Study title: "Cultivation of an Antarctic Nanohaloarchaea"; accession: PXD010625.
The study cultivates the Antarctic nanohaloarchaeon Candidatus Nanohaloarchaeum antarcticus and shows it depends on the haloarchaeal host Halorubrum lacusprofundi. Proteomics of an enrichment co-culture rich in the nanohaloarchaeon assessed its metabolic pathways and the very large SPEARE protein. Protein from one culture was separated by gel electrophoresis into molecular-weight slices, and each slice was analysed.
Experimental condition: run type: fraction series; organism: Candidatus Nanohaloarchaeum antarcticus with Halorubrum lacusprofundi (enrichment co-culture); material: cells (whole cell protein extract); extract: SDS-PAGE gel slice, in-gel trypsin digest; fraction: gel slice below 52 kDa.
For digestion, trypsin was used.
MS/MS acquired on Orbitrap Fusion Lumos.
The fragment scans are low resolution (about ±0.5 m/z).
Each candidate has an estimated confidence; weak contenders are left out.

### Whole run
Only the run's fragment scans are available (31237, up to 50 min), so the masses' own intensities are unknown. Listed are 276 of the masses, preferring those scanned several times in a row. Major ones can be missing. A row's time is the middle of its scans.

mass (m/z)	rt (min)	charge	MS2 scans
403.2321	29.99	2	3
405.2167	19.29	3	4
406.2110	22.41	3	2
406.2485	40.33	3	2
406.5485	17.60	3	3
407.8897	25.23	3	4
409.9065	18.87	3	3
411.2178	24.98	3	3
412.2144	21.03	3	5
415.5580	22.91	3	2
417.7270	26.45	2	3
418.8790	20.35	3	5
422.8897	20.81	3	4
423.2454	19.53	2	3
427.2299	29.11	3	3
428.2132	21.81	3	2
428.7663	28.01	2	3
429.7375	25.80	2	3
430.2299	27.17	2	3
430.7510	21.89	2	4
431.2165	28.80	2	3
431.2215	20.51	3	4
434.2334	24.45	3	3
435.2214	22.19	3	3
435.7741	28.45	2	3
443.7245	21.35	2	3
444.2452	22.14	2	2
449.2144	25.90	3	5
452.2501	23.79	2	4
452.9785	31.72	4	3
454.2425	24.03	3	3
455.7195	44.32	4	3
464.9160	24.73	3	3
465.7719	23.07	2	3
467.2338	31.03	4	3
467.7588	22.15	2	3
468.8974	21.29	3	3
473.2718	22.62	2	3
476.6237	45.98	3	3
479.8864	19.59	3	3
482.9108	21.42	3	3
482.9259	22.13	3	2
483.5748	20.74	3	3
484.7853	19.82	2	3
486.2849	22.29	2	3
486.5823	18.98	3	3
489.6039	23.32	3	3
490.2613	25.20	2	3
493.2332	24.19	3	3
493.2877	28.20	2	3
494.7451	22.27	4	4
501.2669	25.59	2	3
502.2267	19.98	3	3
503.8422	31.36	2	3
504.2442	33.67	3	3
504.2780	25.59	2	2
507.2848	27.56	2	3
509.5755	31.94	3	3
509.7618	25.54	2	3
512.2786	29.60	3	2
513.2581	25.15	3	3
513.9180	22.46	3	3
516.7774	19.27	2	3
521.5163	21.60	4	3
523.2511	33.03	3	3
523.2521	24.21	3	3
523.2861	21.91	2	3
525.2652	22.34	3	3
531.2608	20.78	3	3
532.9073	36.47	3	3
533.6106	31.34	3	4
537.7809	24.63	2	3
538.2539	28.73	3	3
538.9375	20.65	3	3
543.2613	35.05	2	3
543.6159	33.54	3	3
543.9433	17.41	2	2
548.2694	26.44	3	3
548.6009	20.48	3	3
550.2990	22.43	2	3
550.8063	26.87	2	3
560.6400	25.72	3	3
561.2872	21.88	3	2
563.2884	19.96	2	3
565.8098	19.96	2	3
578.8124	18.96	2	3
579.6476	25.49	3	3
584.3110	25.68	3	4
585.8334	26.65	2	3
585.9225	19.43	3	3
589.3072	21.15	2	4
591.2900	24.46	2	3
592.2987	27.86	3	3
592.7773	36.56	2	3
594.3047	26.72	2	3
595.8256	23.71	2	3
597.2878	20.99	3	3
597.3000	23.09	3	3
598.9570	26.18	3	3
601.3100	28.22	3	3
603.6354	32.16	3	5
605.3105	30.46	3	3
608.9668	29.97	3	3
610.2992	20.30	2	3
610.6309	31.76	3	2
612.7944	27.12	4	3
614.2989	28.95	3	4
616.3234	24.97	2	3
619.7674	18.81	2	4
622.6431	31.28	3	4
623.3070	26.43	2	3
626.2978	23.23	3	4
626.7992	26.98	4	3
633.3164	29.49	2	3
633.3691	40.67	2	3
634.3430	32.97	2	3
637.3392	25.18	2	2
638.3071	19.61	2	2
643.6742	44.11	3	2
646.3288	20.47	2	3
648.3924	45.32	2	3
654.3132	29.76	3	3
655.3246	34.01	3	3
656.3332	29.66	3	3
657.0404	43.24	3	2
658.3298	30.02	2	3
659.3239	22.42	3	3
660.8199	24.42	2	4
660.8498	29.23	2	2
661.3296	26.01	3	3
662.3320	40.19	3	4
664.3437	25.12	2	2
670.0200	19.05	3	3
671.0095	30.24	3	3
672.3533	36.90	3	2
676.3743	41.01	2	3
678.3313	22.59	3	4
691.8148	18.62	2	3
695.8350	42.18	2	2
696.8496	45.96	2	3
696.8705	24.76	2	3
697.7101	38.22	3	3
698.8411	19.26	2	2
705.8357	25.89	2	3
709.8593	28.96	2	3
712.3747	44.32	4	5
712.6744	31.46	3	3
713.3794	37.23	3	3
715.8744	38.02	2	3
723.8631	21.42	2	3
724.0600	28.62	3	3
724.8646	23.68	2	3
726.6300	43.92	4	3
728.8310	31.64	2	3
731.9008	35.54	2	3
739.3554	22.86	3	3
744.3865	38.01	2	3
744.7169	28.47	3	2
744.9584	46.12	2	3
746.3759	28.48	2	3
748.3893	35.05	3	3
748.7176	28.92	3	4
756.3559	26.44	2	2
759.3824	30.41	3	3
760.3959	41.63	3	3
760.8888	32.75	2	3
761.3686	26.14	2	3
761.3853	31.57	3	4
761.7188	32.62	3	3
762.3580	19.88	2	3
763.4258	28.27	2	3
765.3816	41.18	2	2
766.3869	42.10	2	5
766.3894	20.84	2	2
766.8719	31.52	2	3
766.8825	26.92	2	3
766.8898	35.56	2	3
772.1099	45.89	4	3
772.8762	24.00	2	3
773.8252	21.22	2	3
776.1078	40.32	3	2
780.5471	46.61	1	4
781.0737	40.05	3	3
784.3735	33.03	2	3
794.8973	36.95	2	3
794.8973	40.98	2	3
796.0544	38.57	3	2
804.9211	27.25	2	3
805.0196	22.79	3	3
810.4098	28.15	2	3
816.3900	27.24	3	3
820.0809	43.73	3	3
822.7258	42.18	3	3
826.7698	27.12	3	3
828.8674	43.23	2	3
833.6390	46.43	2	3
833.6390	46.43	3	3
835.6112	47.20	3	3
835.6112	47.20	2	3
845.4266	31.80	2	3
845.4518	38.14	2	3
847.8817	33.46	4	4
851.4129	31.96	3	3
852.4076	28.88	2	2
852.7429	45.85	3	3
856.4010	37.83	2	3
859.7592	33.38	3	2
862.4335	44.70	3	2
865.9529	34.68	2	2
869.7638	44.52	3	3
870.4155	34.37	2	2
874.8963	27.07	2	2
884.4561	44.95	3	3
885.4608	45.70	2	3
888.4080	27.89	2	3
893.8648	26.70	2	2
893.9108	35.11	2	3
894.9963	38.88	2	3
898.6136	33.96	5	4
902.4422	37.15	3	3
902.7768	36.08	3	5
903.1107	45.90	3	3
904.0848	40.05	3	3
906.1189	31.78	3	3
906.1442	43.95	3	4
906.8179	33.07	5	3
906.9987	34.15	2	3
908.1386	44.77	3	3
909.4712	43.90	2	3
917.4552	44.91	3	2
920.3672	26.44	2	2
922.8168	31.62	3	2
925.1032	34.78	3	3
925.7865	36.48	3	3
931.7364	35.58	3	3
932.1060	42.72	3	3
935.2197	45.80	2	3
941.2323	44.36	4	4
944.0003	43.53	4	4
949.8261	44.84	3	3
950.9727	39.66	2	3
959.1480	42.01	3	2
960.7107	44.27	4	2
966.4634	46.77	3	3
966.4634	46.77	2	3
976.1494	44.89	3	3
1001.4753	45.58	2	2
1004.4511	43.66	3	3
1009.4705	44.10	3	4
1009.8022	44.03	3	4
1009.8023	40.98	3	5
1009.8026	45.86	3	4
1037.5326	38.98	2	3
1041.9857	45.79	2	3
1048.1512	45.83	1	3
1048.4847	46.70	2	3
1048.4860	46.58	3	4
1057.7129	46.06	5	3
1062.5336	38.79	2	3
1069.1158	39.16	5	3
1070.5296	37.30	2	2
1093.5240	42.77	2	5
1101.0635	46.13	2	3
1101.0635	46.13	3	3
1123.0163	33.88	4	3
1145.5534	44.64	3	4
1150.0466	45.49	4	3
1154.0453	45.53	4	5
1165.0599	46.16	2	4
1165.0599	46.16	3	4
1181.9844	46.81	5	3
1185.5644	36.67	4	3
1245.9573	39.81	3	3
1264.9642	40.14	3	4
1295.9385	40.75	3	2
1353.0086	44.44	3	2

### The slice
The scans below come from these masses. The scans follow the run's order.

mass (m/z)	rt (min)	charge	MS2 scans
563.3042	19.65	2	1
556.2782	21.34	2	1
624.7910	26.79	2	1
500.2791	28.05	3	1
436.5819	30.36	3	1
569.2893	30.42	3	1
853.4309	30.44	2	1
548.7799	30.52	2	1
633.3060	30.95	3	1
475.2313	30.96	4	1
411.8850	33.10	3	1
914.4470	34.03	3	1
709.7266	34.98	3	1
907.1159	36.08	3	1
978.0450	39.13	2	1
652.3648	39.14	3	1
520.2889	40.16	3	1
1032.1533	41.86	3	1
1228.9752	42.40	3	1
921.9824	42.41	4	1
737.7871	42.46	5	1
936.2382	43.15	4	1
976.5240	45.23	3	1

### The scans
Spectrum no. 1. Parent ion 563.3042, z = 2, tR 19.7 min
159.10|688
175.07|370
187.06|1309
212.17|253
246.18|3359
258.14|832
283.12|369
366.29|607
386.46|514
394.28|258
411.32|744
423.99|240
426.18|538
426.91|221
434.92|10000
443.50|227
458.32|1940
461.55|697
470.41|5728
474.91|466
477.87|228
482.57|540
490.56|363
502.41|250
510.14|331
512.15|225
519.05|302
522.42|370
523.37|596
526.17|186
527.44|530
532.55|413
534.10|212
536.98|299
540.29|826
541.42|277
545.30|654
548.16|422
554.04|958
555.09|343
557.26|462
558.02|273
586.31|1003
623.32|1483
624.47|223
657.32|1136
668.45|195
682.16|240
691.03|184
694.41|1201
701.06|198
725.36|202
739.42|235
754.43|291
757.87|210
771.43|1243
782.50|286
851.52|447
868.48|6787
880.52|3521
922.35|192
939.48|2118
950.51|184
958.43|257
Fragment annotation:
175.07,y_1
246.18,y_2
458.32,y_4
586.31,y_5
657.32,y_6
771.43,y_7
868.48,y_8
434.92,y_8²⁺
939.48,y_9
470.41,y_9²⁺
187.06,b_2
258.14,b_3
540.29,b_6
668.45,b_7
880.52,b_9
754.43,y_7-NH3
851.52,y_8-NH3
159.10,a_2
554.04,p-H2O²⁺
541.42,b_6 isotope
Suggested sequence: SVAPNAKPDAR (0.99)

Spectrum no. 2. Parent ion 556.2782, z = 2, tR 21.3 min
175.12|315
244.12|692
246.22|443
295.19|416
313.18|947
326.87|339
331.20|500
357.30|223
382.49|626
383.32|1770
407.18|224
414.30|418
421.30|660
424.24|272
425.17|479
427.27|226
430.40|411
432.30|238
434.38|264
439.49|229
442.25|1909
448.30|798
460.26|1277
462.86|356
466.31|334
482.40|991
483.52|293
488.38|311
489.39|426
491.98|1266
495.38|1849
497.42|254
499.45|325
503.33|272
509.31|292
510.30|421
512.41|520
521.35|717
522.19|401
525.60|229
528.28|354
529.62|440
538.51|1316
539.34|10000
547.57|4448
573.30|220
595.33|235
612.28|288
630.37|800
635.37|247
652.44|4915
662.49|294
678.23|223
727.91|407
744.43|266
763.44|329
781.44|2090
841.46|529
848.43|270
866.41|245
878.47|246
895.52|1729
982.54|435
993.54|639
Fragment annotation:
175.12,y_1
246.22,y_2
383.32,y_3
482.40,y_4
539.34,y_5
652.44,y_6
781.44,y_7
895.52,y_8
448.30,y_8²⁺
982.54,y_9
491.98,y_9²⁺
331.20,b_3
460.26,b_4
573.30,b_5
630.37,b_6
866.41,b_8
521.35,y_5-H2O
763.44,y_7-H2O
878.47,y_8-NH3
313.18,b_3-H2O
442.25,b_4-H2O
612.28,b_6-H2O
848.43,b_8-H2O
432.30,a_4
547.57,p-H2O²⁺
483.52,y_4 isotope
Suggested sequence: ESNEIGVHAR (0.99)

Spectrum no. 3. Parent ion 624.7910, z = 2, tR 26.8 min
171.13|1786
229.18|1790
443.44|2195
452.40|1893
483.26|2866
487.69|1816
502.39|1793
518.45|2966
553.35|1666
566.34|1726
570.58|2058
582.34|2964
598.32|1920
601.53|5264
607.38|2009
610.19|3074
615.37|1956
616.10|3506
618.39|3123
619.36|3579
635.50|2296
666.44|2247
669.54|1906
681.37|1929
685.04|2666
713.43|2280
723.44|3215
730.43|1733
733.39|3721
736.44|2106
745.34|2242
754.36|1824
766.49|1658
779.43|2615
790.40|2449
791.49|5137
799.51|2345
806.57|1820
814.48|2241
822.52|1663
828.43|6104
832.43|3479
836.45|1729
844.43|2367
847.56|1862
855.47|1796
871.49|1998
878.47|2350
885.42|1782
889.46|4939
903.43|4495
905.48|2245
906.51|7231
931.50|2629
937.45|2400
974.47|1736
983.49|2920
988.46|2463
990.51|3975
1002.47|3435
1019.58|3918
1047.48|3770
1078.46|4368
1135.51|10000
Fragment annotation:
483.26,y_4
713.43,y_6
828.43,y_7
1078.46,y_9
1135.51,y_10
171.13,b_2
903.43,b_8
452.40,b_8²⁺
1002.47,b_9
229.18,y_2-H2O
885.42,b_8-H2O
616.10,p-H2O²⁺
Suggested sequence: LGSYDTEHVVE (0.99)

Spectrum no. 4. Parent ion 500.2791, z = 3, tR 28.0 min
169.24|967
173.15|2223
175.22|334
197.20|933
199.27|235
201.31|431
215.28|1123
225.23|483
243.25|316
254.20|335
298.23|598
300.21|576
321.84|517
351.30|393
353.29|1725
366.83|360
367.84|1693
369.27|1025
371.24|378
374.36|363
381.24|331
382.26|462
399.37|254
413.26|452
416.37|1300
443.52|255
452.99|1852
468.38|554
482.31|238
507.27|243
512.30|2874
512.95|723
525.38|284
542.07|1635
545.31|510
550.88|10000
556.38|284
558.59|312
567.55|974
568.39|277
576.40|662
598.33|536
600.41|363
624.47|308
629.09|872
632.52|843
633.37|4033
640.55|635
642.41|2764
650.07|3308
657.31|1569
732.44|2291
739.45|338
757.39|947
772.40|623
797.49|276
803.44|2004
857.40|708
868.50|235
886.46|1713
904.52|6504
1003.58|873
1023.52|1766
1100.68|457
Fragment annotation:
175.22,y_1
374.36,y_3
576.40,y_5
633.37,y_6
732.44,y_7
366.83,y_7²⁺
803.44,y_8
904.52,y_9
452.99,y_9²⁺
1003.58,y_10
1100.68,y_11
550.88,y_11²⁺
367.84,y_11³⁺
600.41,y_12²⁺
629.09,y_13²⁺
243.25,b_2
300.21,b_3
399.37,b_4
886.46,y_9-H2O
542.07,y_11-H2O²⁺
225.23,b_2-H2O
381.24,b_4-H2O
371.24,a_4
Suggested sequence: ELGVPVTAVGSDAKR (0.99)

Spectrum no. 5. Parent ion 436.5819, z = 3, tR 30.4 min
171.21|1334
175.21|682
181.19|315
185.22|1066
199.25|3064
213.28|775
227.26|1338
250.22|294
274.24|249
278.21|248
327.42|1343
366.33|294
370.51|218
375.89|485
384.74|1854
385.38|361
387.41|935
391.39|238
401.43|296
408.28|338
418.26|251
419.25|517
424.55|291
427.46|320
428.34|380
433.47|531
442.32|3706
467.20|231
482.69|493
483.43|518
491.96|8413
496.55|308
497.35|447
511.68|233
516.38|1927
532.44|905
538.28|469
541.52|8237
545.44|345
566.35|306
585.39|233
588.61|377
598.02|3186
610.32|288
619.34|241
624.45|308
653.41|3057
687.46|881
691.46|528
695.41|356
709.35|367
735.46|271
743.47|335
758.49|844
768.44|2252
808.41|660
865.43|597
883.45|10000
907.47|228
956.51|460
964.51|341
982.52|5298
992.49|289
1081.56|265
Fragment annotation:
175.21,y_1
274.24,y_2
387.41,y_3
516.38,y_4
653.41,y_5
327.42,y_5²⁺
768.44,y_6
384.74,y_6²⁺
883.45,y_7
442.32,y_7²⁺
982.52,y_8
491.96,y_8²⁺
1081.56,y_9
541.52,y_9²⁺
598.02,y_10²⁺
227.26,b_2
865.43,y_7-H2O
964.51,y_8-H2O
532.44,y_9-H2O²⁺
199.25,a_2
Suggested sequence: ILVVDDHELVR (0.99)

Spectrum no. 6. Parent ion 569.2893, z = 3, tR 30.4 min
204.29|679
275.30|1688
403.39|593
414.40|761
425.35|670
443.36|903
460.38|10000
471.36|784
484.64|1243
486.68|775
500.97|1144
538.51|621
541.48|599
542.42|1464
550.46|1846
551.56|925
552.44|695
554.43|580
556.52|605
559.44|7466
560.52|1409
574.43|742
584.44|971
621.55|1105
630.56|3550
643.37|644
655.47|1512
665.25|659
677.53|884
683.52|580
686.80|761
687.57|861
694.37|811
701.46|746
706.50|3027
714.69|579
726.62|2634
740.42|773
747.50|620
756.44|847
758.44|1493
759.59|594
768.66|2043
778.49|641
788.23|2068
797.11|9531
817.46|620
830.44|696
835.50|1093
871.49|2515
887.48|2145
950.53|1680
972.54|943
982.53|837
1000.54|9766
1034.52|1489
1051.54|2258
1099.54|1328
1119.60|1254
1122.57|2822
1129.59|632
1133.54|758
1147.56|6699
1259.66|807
Fragment annotation:
204.29,y_2
275.30,y_3
403.39,y_4
460.38,y_5
559.44,y_6
706.50,y_7
835.50,y_8
950.53,y_9
1051.54,y_10
1122.57,y_11
1259.66,y_12
630.56,y_12²⁺
686.80,y_13²⁺
768.66,y_14²⁺
797.11,y_15²⁺
584.44,b_5
655.47,b_6
756.44,b_7
871.49,b_8
1000.54,b_9
500.97,b_9²⁺
1147.56,b_10
574.43,b_10²⁺
443.36,y_5-NH3
541.48,y_6-H2O
542.42,y_6-NH3
817.46,y_8-H2O
1034.52,y_10-NH3
621.55,y_12-H2O²⁺
982.53,b_9-H2O
1129.59,b_10-H2O
643.37,b_12-H2O²⁺
560.52,y_6 isotope
Suggested sequence: LGYLHATDEFVGQAGK (0.99)

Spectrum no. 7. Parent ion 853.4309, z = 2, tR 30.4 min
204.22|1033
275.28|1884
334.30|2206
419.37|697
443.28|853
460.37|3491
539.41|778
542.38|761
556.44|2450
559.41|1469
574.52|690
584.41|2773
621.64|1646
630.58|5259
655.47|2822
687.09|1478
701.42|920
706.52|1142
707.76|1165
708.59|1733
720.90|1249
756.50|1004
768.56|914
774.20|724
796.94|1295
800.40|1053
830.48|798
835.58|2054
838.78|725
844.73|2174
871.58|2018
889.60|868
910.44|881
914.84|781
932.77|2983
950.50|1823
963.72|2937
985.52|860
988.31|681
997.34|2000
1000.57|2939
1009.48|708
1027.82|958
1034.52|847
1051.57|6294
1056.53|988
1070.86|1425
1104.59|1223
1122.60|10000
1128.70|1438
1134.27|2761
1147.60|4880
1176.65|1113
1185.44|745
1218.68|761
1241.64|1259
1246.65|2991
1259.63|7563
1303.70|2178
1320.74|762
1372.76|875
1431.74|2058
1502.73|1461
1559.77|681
Same neutral mass as scan 6, at another charge and at about the same time. The peaks in common include scan 6's y_9, y_10, y_11, y_12, y_12²⁺, y_13²⁺, y_14²⁺ and y_15²⁺.
Fragment annotation:
204.22,y_2
275.28,y_3
460.37,y_5
559.41,y_6
706.52,y_7
835.58,y_8
950.50,y_9
1051.57,y_10
1122.60,y_11
1259.63,y_12
630.58,y_12²⁺
1372.76,y_13
687.09,y_13²⁺
768.56,y_14²⁺
796.94,y_15²⁺
334.30,b_3
584.41,b_5
655.47,b_6
756.50,b_7
871.58,b_8
1000.57,b_9
1147.60,b_10
574.52,b_10²⁺
1246.65,b_11
1303.70,b_12
1431.74,b_13
1502.73,b_14
1559.77,b_15
443.28,y_5-NH3
542.38,y_6-NH3
1034.52,y_10-NH3
1104.59,y_11-H2O
1241.64,y_12-H2O
419.37,a_4
556.44,a_5
1218.68,a_11
844.73,p-H2O²⁺
Suggested sequence: LGYLHATDEFVGQAGK (0.99)

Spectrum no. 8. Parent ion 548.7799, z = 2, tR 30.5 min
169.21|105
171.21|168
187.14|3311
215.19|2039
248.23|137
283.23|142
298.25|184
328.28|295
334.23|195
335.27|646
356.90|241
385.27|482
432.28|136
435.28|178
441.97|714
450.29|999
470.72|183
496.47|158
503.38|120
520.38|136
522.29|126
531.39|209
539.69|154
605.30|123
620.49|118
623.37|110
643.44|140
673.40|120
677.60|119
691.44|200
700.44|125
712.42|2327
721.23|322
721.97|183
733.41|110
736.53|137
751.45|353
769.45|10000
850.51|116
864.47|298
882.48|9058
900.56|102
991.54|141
Fragment annotation:
335.27,y_3
450.29,y_4
712.42,y_6
356.90,y_6²⁺
769.45,y_7
882.48,y_8
441.97,y_8²⁺
215.19,b_2
328.28,b_3
385.27,b_4
531.39,y_5-H2O
751.45,y_7-H2O
864.47,y_8-H2O
187.14,a_2
Suggested sequence: DVLGYVDSTK (0.99)

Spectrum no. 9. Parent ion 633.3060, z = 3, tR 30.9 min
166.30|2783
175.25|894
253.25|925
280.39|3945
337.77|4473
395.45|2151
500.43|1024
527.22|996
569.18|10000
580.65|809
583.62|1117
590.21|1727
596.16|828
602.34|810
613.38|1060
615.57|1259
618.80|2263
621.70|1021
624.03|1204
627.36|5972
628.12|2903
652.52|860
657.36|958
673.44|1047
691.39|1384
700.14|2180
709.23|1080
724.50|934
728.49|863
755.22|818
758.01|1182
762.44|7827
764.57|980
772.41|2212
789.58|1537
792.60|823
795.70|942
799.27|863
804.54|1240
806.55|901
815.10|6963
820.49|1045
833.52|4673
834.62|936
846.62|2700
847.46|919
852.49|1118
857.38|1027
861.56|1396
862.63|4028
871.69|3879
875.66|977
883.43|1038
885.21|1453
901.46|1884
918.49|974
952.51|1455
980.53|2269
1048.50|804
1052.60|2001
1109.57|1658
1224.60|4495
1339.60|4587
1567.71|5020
Fragment annotation:
175.25,y_1
166.30,y_2²⁺
280.39,y_4²⁺
337.77,y_5²⁺
395.45,y_6²⁺
918.49,y_7
569.18,y_9²⁺
700.14,y_11²⁺
764.57,y_12²⁺
815.10,y_13²⁺
500.43,b_4
762.44,b_6
833.52,b_7
980.53,b_8
1109.57,b_9
1224.60,b_10
1339.60,b_11
1567.71,b_13
862.63,b_14²⁺
657.36,y_5-NH3
772.41,y_6-NH3
901.46,y_7-NH3
1048.50,y_8-NH3
253.25,b_2-NH3
627.36,p-H2O³⁺
834.62,b_7 isotope
Suggested sequence: LRTEFDAFEDDVERR (0.99)

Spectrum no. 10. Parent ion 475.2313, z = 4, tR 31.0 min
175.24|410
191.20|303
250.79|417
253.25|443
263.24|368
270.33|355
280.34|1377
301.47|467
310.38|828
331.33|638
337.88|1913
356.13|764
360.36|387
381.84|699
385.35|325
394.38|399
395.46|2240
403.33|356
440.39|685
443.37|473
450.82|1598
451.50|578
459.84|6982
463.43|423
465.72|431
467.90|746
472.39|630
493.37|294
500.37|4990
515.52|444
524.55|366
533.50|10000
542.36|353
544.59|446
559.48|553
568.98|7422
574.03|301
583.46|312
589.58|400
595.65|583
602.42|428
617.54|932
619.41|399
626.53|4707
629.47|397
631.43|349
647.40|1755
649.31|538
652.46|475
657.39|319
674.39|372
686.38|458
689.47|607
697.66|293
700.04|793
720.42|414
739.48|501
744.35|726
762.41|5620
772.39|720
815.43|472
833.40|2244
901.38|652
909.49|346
The same neutral mass as scan 9, at another charge and at about the same time. Recurring here: that scan's b_6, b_7, y_1, y_4²⁺, y_5²⁺, y_6²⁺, y_9²⁺ and y_11²⁺.
Fragment annotation:
175.24,y_1
331.33,y_2
280.34,y_4²⁺
674.39,y_5
337.88,y_5²⁺
395.46,y_6²⁺
459.84,y_7²⁺
533.50,y_8²⁺
568.98,y_9²⁺
626.53,y_10²⁺
700.04,y_11²⁺
270.33,b_2
500.37,b_4
647.40,b_5
762.41,b_6
833.40,b_7
542.36,y_4-NH3
657.39,y_5-NH3
772.39,y_6-NH3
450.82,y_7-H2O²⁺
617.54,y_10-H2O²⁺
Suggested sequence: LRTEFDAFEDDVERR (0.99)

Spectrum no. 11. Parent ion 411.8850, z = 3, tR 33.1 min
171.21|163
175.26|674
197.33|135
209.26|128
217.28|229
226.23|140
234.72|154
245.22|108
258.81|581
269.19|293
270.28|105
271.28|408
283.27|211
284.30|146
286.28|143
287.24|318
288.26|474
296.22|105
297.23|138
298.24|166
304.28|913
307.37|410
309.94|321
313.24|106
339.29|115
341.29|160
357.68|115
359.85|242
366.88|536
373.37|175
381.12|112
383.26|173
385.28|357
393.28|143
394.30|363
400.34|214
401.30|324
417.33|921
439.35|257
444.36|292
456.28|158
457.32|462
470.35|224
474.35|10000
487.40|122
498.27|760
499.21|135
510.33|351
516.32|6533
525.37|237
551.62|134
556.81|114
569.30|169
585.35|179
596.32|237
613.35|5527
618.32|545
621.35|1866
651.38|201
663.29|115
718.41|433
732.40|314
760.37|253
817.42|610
Fragment annotation:
175.26,y_1
304.28,y_2
417.33,y_3
474.35,y_4
621.35,y_5
718.41,y_6
359.85,y_6²⁺
288.26,b_2
401.30,b_3
516.32,b_4
258.81,b_4²⁺
613.35,b_5
307.37,b_5²⁺
760.37,b_6
817.42,b_7
287.24,y_2-NH3
271.28,b_2-NH3
498.27,b_4-H2O
596.32,b_5-NH3
499.21,b_4-H2O isotope
Suggested sequence: MRIDPFGLER (0.99)

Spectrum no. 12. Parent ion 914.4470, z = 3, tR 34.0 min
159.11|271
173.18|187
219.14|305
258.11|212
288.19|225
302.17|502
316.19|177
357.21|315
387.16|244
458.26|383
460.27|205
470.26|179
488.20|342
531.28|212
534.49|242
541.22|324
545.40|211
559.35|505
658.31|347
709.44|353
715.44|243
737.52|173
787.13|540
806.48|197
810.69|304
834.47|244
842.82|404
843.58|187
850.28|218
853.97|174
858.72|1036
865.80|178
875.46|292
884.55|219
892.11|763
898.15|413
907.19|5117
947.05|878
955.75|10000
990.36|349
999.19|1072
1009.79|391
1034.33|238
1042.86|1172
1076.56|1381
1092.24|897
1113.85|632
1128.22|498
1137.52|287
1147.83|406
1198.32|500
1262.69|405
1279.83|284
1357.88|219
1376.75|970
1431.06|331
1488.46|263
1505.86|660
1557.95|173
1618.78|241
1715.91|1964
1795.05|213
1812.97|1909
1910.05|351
Fragment annotation:
709.44,y_7
1076.56,y_10
1262.69,y_11
1376.75,y_12
1505.86,y_13
1618.78,y_14
1715.91,y_15
858.72,y_15²⁺
1812.97,y_16
907.19,y_16²⁺
1910.05,y_17
955.75,y_17²⁺
999.19,y_18²⁺
1042.86,y_19²⁺
1092.24,y_20²⁺
173.18,b_2
302.17,b_3
488.20,b_4
559.35,b_5
658.31,b_6
898.15,y_16-H2O²⁺
470.26,b_4-H2O
541.22,b_5-H2O
531.28,a_5
159.11,imm W
Suggested sequence: TAEWAVSSPPPLENWPNRPSYASGK (0.99)

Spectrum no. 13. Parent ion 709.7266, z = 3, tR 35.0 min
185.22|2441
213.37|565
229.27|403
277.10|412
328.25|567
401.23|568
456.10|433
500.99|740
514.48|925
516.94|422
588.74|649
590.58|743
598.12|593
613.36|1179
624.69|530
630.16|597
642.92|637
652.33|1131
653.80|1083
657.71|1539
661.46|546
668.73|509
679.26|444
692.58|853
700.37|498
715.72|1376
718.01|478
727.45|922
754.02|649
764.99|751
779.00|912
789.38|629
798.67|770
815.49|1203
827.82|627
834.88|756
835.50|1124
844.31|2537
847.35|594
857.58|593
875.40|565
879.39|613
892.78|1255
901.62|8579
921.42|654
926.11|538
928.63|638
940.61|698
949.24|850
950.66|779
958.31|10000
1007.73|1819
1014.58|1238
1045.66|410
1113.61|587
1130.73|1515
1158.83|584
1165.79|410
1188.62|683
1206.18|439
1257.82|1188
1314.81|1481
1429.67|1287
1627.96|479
Fragment annotation:
401.23,y_3
514.48,y_4
613.36,y_5
727.45,y_6
1014.58,y_9
1257.82,y_11
1314.81,y_12
657.71,y_12²⁺
1429.67,y_13
715.72,y_13²⁺
764.99,y_14²⁺
815.49,y_15²⁺
844.31,y_16²⁺
901.62,y_17²⁺
958.31,y_18²⁺
1007.73,y_19²⁺
213.37,b_2
1113.61,b_11
892.78,y_17-H2O²⁺
949.24,y_18-H2O²⁺
185.22,a_2
Suggested sequence: LVIDGTVDGKDDTANVLILR (0.99)

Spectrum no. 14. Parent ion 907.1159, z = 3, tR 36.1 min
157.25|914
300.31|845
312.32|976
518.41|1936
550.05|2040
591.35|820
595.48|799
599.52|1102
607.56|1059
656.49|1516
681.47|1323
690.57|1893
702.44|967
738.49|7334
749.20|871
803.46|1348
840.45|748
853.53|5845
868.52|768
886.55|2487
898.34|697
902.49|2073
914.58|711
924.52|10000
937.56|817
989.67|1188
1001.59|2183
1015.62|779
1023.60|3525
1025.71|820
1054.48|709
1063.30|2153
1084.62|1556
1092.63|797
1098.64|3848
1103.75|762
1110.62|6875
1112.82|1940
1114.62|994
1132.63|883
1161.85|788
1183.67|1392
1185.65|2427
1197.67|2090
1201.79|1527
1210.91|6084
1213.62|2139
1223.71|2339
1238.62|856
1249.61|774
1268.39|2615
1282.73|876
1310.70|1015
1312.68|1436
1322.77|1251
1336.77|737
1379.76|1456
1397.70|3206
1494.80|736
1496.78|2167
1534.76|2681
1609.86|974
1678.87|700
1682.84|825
Fragment annotation:
518.41,y_6
681.47,y_7
738.49,y_8
853.53,y_9
924.52,y_10
1023.60,y_11
1110.62,y_12
1223.71,y_13
1322.77,y_14
1534.76,y_16
989.67,y_20²⁺
1063.30,y_21²⁺
1112.82,y_22²⁺
1210.91,y_24²⁺
1268.39,y_25²⁺
300.31,b_3
595.48,b_6
1185.65,b_11
1282.73,b_12
1397.70,b_13
1496.78,b_14
749.20,b_14²⁺
1609.86,b_15
1103.75,y_22-H2O²⁺
1201.79,y_24-H2O²⁺
937.56,b_9-H2O
1379.76,b_13-H2O
690.57,b_13-H2O²⁺
1678.87,b_16-H2O
157.25,a_2 or y_1-H2O
Suggested sequence: AIDPVVFGRDDPDVLSVADGYGASGAR (0.99)

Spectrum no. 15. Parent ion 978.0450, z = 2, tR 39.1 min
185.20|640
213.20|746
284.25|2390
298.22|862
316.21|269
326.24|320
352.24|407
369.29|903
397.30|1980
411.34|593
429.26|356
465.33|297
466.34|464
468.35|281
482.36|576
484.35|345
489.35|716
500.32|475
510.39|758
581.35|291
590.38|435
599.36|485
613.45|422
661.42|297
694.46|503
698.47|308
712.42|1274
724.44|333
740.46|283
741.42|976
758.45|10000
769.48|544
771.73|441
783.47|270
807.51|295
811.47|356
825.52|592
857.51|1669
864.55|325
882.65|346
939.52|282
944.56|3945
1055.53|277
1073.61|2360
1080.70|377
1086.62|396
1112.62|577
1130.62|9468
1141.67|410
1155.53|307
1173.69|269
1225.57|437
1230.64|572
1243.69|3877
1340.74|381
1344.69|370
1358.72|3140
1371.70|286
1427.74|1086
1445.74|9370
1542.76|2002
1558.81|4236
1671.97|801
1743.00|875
Fragment annotation:
489.35,y_4
590.38,y_5
661.42,y_6
758.45,y_7
857.51,y_8
944.56,y_9
1073.61,y_10
1130.62,y_11
1243.69,y_12
1358.72,y_13
1445.74,y_14
1558.81,y_15
1671.97,y_16
1743.00,y_17
213.20,b_2
284.25,b_3
397.30,b_4
510.39,b_5
712.42,b_7
825.52,b_8
882.65,b_9
740.46,y_7-H2O
741.42,y_7-NH3
1055.53,y_10-H2O
1112.62,y_11-H2O
613.45,y_12-H2O²⁺
1340.74,y_13-H2O
1427.74,y_14-H2O
694.46,b_7-H2O
807.51,b_8-H2O
864.55,b_9-H2O
1080.70,b_11-H2O
185.20,a_2
369.29,a_4
482.36,a_5
Suggested sequence: VIALLSDLGESVPATSINR (0.99)

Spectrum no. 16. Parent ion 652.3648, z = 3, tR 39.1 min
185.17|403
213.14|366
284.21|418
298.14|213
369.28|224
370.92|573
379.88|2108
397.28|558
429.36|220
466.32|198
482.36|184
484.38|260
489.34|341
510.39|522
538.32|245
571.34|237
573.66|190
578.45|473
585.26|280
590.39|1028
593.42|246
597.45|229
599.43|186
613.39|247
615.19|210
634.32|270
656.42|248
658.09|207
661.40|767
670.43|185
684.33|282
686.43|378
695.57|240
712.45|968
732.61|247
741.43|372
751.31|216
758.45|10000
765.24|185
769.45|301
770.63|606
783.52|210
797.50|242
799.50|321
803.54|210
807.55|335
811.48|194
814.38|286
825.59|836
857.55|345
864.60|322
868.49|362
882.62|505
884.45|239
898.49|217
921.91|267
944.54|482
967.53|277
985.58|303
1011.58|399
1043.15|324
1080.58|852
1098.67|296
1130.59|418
Same neutral mass as scan 15, at another charge and at about the same time. The peaks in common include that scan's b_9, y_4, y_5, y_6, y_7, y_8, y_9 and y_11.
Fragment annotation:
489.34,y_4
590.39,y_5
661.40,y_6
758.45,y_7
379.88,y_7²⁺
857.55,y_8
944.54,y_9
1130.59,y_11
213.14,b_2
284.21,b_3
397.28,b_4
510.39,b_5
597.45,b_6
712.45,b_7
825.59,b_8
882.62,b_9
1011.58,b_10
1098.67,b_11
741.43,y_7-NH3
807.55,b_8-H2O
1080.58,b_11-H2O
185.17,a_2
Suggested sequence: VIALLSDLGESVPATSINR (0.99)

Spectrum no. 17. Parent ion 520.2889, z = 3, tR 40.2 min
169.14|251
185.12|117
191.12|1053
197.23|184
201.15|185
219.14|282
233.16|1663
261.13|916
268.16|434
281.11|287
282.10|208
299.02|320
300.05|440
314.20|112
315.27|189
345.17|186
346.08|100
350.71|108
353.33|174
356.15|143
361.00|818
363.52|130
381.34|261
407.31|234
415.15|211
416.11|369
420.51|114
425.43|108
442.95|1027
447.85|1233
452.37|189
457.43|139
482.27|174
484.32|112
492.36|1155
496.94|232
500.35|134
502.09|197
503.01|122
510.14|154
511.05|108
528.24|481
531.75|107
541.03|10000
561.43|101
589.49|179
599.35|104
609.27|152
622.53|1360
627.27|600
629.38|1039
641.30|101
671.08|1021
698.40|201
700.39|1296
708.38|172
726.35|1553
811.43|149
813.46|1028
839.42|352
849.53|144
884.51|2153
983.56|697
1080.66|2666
Fragment annotation:
629.38,y_5
700.39,y_6
813.46,y_7
407.31,y_7²⁺
884.51,y_8
442.95,y_8²⁺
983.56,y_9
1080.66,y_10
541.03,y_10²⁺
361.00,y_10³⁺
622.53,y_11²⁺
671.08,y_12²⁺
447.85,y_12³⁺
496.94,y_13³⁺
219.14,b_2
191.12,a_2
492.36,y_4 or y_9²⁺
Suggested sequence: AFPYPVALAHFLGR (0.99)

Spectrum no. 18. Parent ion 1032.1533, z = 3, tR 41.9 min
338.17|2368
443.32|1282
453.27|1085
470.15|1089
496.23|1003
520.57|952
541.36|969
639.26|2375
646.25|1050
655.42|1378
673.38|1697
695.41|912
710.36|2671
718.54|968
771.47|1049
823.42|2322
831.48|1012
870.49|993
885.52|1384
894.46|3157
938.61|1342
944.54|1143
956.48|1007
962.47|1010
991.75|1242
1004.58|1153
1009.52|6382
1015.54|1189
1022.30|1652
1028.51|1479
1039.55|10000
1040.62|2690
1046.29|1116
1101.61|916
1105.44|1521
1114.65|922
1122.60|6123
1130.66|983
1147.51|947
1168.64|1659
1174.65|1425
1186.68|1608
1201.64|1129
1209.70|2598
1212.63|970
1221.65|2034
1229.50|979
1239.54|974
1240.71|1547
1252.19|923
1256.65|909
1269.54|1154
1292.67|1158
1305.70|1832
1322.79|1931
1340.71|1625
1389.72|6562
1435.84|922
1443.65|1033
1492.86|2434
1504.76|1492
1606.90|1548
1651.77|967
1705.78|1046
Fragment annotation:
338.17,y_2
453.27,y_3
639.26,y_5
710.36,y_6
823.42,y_7
894.46,y_8
1009.52,y_9
1122.60,y_10
1221.65,y_11
1292.67,y_12
1389.72,y_13
695.41,y_13²⁺
1504.76,y_14
1651.77,y_15
1269.54,y_24²⁺
673.38,b_6
885.52,b_8
956.48,b_9
1443.65,b_14
1705.78,b_16
655.42,b_6-H2O
Suggested sequence: TLETLDPDAADATEFDPAVLDALAADDYR (0.99)

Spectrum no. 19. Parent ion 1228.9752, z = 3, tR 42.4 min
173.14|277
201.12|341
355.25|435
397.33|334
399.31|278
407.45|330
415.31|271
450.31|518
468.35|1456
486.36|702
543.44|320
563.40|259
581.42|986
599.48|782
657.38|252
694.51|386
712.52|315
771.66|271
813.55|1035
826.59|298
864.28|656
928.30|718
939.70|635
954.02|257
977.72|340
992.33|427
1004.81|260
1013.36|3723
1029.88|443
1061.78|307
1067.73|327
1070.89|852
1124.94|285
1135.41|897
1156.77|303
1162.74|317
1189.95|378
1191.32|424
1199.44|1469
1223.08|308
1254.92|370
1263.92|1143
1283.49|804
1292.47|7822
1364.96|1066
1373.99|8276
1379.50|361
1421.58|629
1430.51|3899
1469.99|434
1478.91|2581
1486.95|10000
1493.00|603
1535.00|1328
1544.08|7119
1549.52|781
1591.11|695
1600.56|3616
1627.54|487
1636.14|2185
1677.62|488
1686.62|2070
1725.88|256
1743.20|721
Fragment annotation:
543.44,y_5
657.38,y_6
813.55,y_7
407.45,y_7²⁺
1469.99,y_13
864.28,y_16²⁺
977.72,y_18²⁺
1013.36,y_19²⁺
1070.89,y_20²⁺
1135.41,y_21²⁺
1199.44,y_22²⁺
1263.92,y_23²⁺
1292.47,y_24²⁺
1373.99,y_25²⁺
1430.51,y_26²⁺
954.02,y_26³⁺
1486.95,y_27²⁺
1544.08,y_28²⁺
1600.56,y_29²⁺
1636.14,y_30²⁺
1686.62,y_31²⁺
1743.20,y_32²⁺
201.12,b_2
415.31,b_4
486.36,b_5
599.48,b_6
712.52,b_7
826.59,b_8
939.70,b_9
1379.50,b_26²⁺
1283.49,y_24-H2O²⁺
1364.96,y_25-H2O²⁺
1535.00,y_28-H2O²⁺
397.33,b_4-H2O
468.35,b_5-H2O
581.42,b_6-H2O
694.51,b_7-H2O
173.14,a_2
Suggested sequence: SILTALINLYGEQEDAVKGEAIAEEVDRNPGTIR (0.99)

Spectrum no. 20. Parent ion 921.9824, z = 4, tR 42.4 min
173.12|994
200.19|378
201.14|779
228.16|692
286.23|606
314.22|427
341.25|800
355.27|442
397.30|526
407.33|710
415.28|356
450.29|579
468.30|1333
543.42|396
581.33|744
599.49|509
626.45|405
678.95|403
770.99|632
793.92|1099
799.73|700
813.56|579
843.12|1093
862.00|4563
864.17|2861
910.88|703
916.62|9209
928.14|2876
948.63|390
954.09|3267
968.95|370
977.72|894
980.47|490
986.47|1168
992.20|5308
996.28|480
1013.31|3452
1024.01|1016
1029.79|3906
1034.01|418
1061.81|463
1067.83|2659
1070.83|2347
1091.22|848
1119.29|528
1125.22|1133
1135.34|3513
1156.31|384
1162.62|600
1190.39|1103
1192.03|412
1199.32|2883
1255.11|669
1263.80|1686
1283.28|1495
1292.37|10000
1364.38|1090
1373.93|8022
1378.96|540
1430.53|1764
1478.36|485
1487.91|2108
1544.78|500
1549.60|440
The same neutral mass as scan 19, at another charge and at about the same time. Recurring here: scan 19's y_20²⁺, y_21²⁺, y_22²⁺, y_23²⁺, y_24²⁺, y_25²⁺, y_26²⁺ and y_26³⁺.
Fragment annotation:
543.42,y_5
813.56,y_7
407.33,y_7²⁺
678.95,y_12²⁺
770.99,y_14²⁺
864.17,y_16²⁺
928.14,y_17²⁺
977.72,y_18²⁺
1013.31,y_19²⁺
1070.83,y_20²⁺
1135.34,y_21²⁺
1199.32,y_22²⁺
1263.80,y_23²⁺
843.12,y_23³⁺
1292.37,y_24²⁺
862.00,y_24³⁺
1373.93,y_25²⁺
1430.53,y_26²⁺
954.09,y_26³⁺
992.20,y_27³⁺
1029.79,y_28³⁺
1091.22,y_30³⁺
1162.62,y_32³⁺
201.14,b_2
314.22,b_3
415.28,b_4
599.49,b_6
1190.39,y_22-H2O²⁺
793.92,y_22-H2O³⁺
1283.28,y_24-H2O²⁺
1478.36,y_27-H2O²⁺
397.30,b_4-H2O
468.30,b_5-H2O
581.33,b_6-H2O
173.12,a_2
286.23,a_3
Suggested sequence: SILTALINLYGEQEDAVKGEAIAEEVDRNPGTIR (0.99)

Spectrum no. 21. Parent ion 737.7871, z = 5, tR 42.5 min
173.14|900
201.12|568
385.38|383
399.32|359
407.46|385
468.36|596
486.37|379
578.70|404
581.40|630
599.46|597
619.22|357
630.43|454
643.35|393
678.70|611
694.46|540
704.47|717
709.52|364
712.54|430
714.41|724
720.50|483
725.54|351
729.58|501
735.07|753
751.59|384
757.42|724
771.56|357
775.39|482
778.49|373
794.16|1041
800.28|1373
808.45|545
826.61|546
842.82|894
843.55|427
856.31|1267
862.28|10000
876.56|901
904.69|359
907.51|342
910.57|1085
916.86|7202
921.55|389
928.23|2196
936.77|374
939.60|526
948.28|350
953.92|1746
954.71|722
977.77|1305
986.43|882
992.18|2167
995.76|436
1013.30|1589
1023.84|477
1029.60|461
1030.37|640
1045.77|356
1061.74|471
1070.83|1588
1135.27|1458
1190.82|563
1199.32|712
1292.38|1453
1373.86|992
The same neutral mass as scan 20, in a different charge state and at about the same time. The peaks in common include scan 20's y_20²⁺, y_21²⁺, y_22²⁺, y_23³⁺, y_24²⁺, y_25²⁺, y_26³⁺ and y_27³⁺.
Fragment annotation:
407.46,y_7²⁺
643.35,y_11²⁺
928.23,y_17²⁺
977.77,y_18²⁺
1013.30,y_19²⁺
1070.83,y_20²⁺
1135.27,y_21²⁺
1199.32,y_22²⁺
842.82,y_23³⁺
1292.38,y_24²⁺
1373.86,y_25²⁺
953.92,y_26³⁺
992.18,y_27³⁺
201.12,b_2
486.37,b_5
599.46,b_6
712.54,b_7
826.61,b_8
939.60,b_9
468.36,b_5-H2O
581.40,b_6-H2O
694.46,b_7-H2O
808.45,b_8-H2O
921.55,b_9-H2O
173.14,a_2
Suggested sequence: SILTALINLYGEQEDAVKGEAIAEEVDRNPGTIR (0.99)

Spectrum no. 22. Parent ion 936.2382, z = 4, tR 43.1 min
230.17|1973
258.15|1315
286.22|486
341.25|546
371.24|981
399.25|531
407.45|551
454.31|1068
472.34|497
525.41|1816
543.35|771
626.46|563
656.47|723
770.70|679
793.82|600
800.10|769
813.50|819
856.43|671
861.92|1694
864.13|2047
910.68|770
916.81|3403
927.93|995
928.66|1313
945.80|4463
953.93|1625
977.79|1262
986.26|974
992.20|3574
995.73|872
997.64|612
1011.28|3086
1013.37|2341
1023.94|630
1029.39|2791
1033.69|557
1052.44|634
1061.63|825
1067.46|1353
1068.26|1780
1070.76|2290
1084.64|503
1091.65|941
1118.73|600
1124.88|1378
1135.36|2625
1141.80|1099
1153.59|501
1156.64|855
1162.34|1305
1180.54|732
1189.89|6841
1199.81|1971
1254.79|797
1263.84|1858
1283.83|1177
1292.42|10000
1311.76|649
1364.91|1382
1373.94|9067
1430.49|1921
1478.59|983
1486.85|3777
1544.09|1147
Fragment annotation:
813.50,y_7
407.45,y_7²⁺
1156.64,y_10
864.13,y_16²⁺
927.93,y_17²⁺
977.79,y_18²⁺
1013.37,y_19²⁺
1070.76,y_20²⁺
1135.36,y_21²⁺
1263.84,y_23²⁺
1292.42,y_24²⁺
861.92,y_24³⁺
1373.94,y_25²⁺
1430.49,y_26²⁺
953.93,y_26³⁺
1486.85,y_27²⁺
992.20,y_27³⁺
1544.09,y_28²⁺
1124.88,y_31³⁺
1162.34,y_32³⁺
258.15,b_2
371.24,b_3
472.34,b_4
656.47,b_6
1029.39,b_28³⁺
1254.79,y_23-H2O²⁺
454.31,b_4-H2O
1141.80,b_10-H2O
230.17,a_2
525.41,y_5-H2O or b_5-H2O
1067.46,y_29³⁺ or b_29³⁺
1189.89,b_33³⁺ or y_22-H2O²⁺
Suggested sequence: (cam)-SILTALINLYGEQEDAVKGEAIAEEVDRNPGTIR (0.45)

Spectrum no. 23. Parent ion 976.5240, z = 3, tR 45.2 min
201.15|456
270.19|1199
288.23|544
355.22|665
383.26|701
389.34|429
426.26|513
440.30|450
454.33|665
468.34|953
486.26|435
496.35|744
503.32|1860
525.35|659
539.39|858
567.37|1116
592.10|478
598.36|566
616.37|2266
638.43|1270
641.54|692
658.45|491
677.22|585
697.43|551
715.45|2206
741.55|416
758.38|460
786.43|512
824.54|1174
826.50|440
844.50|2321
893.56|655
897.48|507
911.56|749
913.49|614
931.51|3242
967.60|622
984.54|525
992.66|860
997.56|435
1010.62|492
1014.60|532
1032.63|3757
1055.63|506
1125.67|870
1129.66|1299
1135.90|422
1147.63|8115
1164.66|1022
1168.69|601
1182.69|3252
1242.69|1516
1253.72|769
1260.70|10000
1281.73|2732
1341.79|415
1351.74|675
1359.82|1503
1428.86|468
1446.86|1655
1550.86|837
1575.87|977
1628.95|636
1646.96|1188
Fragment annotation:
288.23,y_2
389.34,y_3
503.32,y_4
616.37,y_5
715.45,y_6
844.50,y_7
931.51,y_8
1032.63,y_9
1147.63,y_10
1260.70,y_11
1359.82,y_12
1446.86,y_13
1575.87,y_14
1646.96,y_15
270.19,b_3
383.26,b_4
496.35,b_5
567.37,b_6
638.43,b_7
824.54,b_9
911.56,b_10
1010.62,b_11
1125.67,b_12
1182.69,b_13
1281.73,b_14
641.54,b_14²⁺
741.55,b_16²⁺
486.26,y_4-NH3
598.36,y_5-H2O
697.43,y_6-H2O
826.50,y_7-H2O
913.49,y_8-H2O
1014.60,y_9-H2O
1129.66,y_10-H2O
1242.69,y_11-H2O
1341.79,y_12-H2O
1428.86,y_13-H2O
1628.95,y_15-H2O
992.66,b_11-H2O
1164.66,b_13-H2O
1550.86,b_17-H2O
468.34,a_5
539.39,a_6
Suggested sequence: VGLLLAAGESVDGVAESVIDTSEVINTLR (0.99)

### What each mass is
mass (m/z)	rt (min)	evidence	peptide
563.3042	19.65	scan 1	SVAPNAKPDAR
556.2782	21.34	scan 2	ESNEIGVHAR
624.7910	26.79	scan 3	LGSYDTEHVVE
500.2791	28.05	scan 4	ELGVPVTAVGSDAKR
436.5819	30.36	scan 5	ILVVDDHELVR
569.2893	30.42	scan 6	LGYLHATDEFVGQAGK
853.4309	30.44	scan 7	LGYLHATDEFVGQAGK
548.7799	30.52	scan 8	DVLGYVDSTK
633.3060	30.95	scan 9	LRTEFDAFEDDVERR
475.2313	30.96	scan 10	LRTEFDAFEDDVERR
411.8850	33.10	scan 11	MRIDPFGLER
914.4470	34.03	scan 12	TAEWAVSSPPPLENWPNRPSYASGK
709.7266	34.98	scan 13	LVIDGTVDGKDDTANVLILR
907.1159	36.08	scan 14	AIDPVVFGRDDPDVLSVADGYGASGAR
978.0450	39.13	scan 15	VIALLSDLGESVPATSINR
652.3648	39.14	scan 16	VIALLSDLGESVPATSINR
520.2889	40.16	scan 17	AFPYPVALAHFLGR
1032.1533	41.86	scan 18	TLETLDPDAADATEFDPAVLDALAADDYR
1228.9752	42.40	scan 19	SILTALINLYGEQEDAVKGEAIAEEVDRNPGTIR
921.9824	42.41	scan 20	SILTALINLYGEQEDAVKGEAIAEEVDRNPGTIR
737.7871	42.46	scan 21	SILTALINLYGEQEDAVKGEAIAEEVDRNPGTIR
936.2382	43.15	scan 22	(cam)-SILTALINLYGEQEDAVKGEAIAEEVDRNPGTIR (only a guess)
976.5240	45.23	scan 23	VGLLLAAGESVDGVAESVIDTSEVINTLR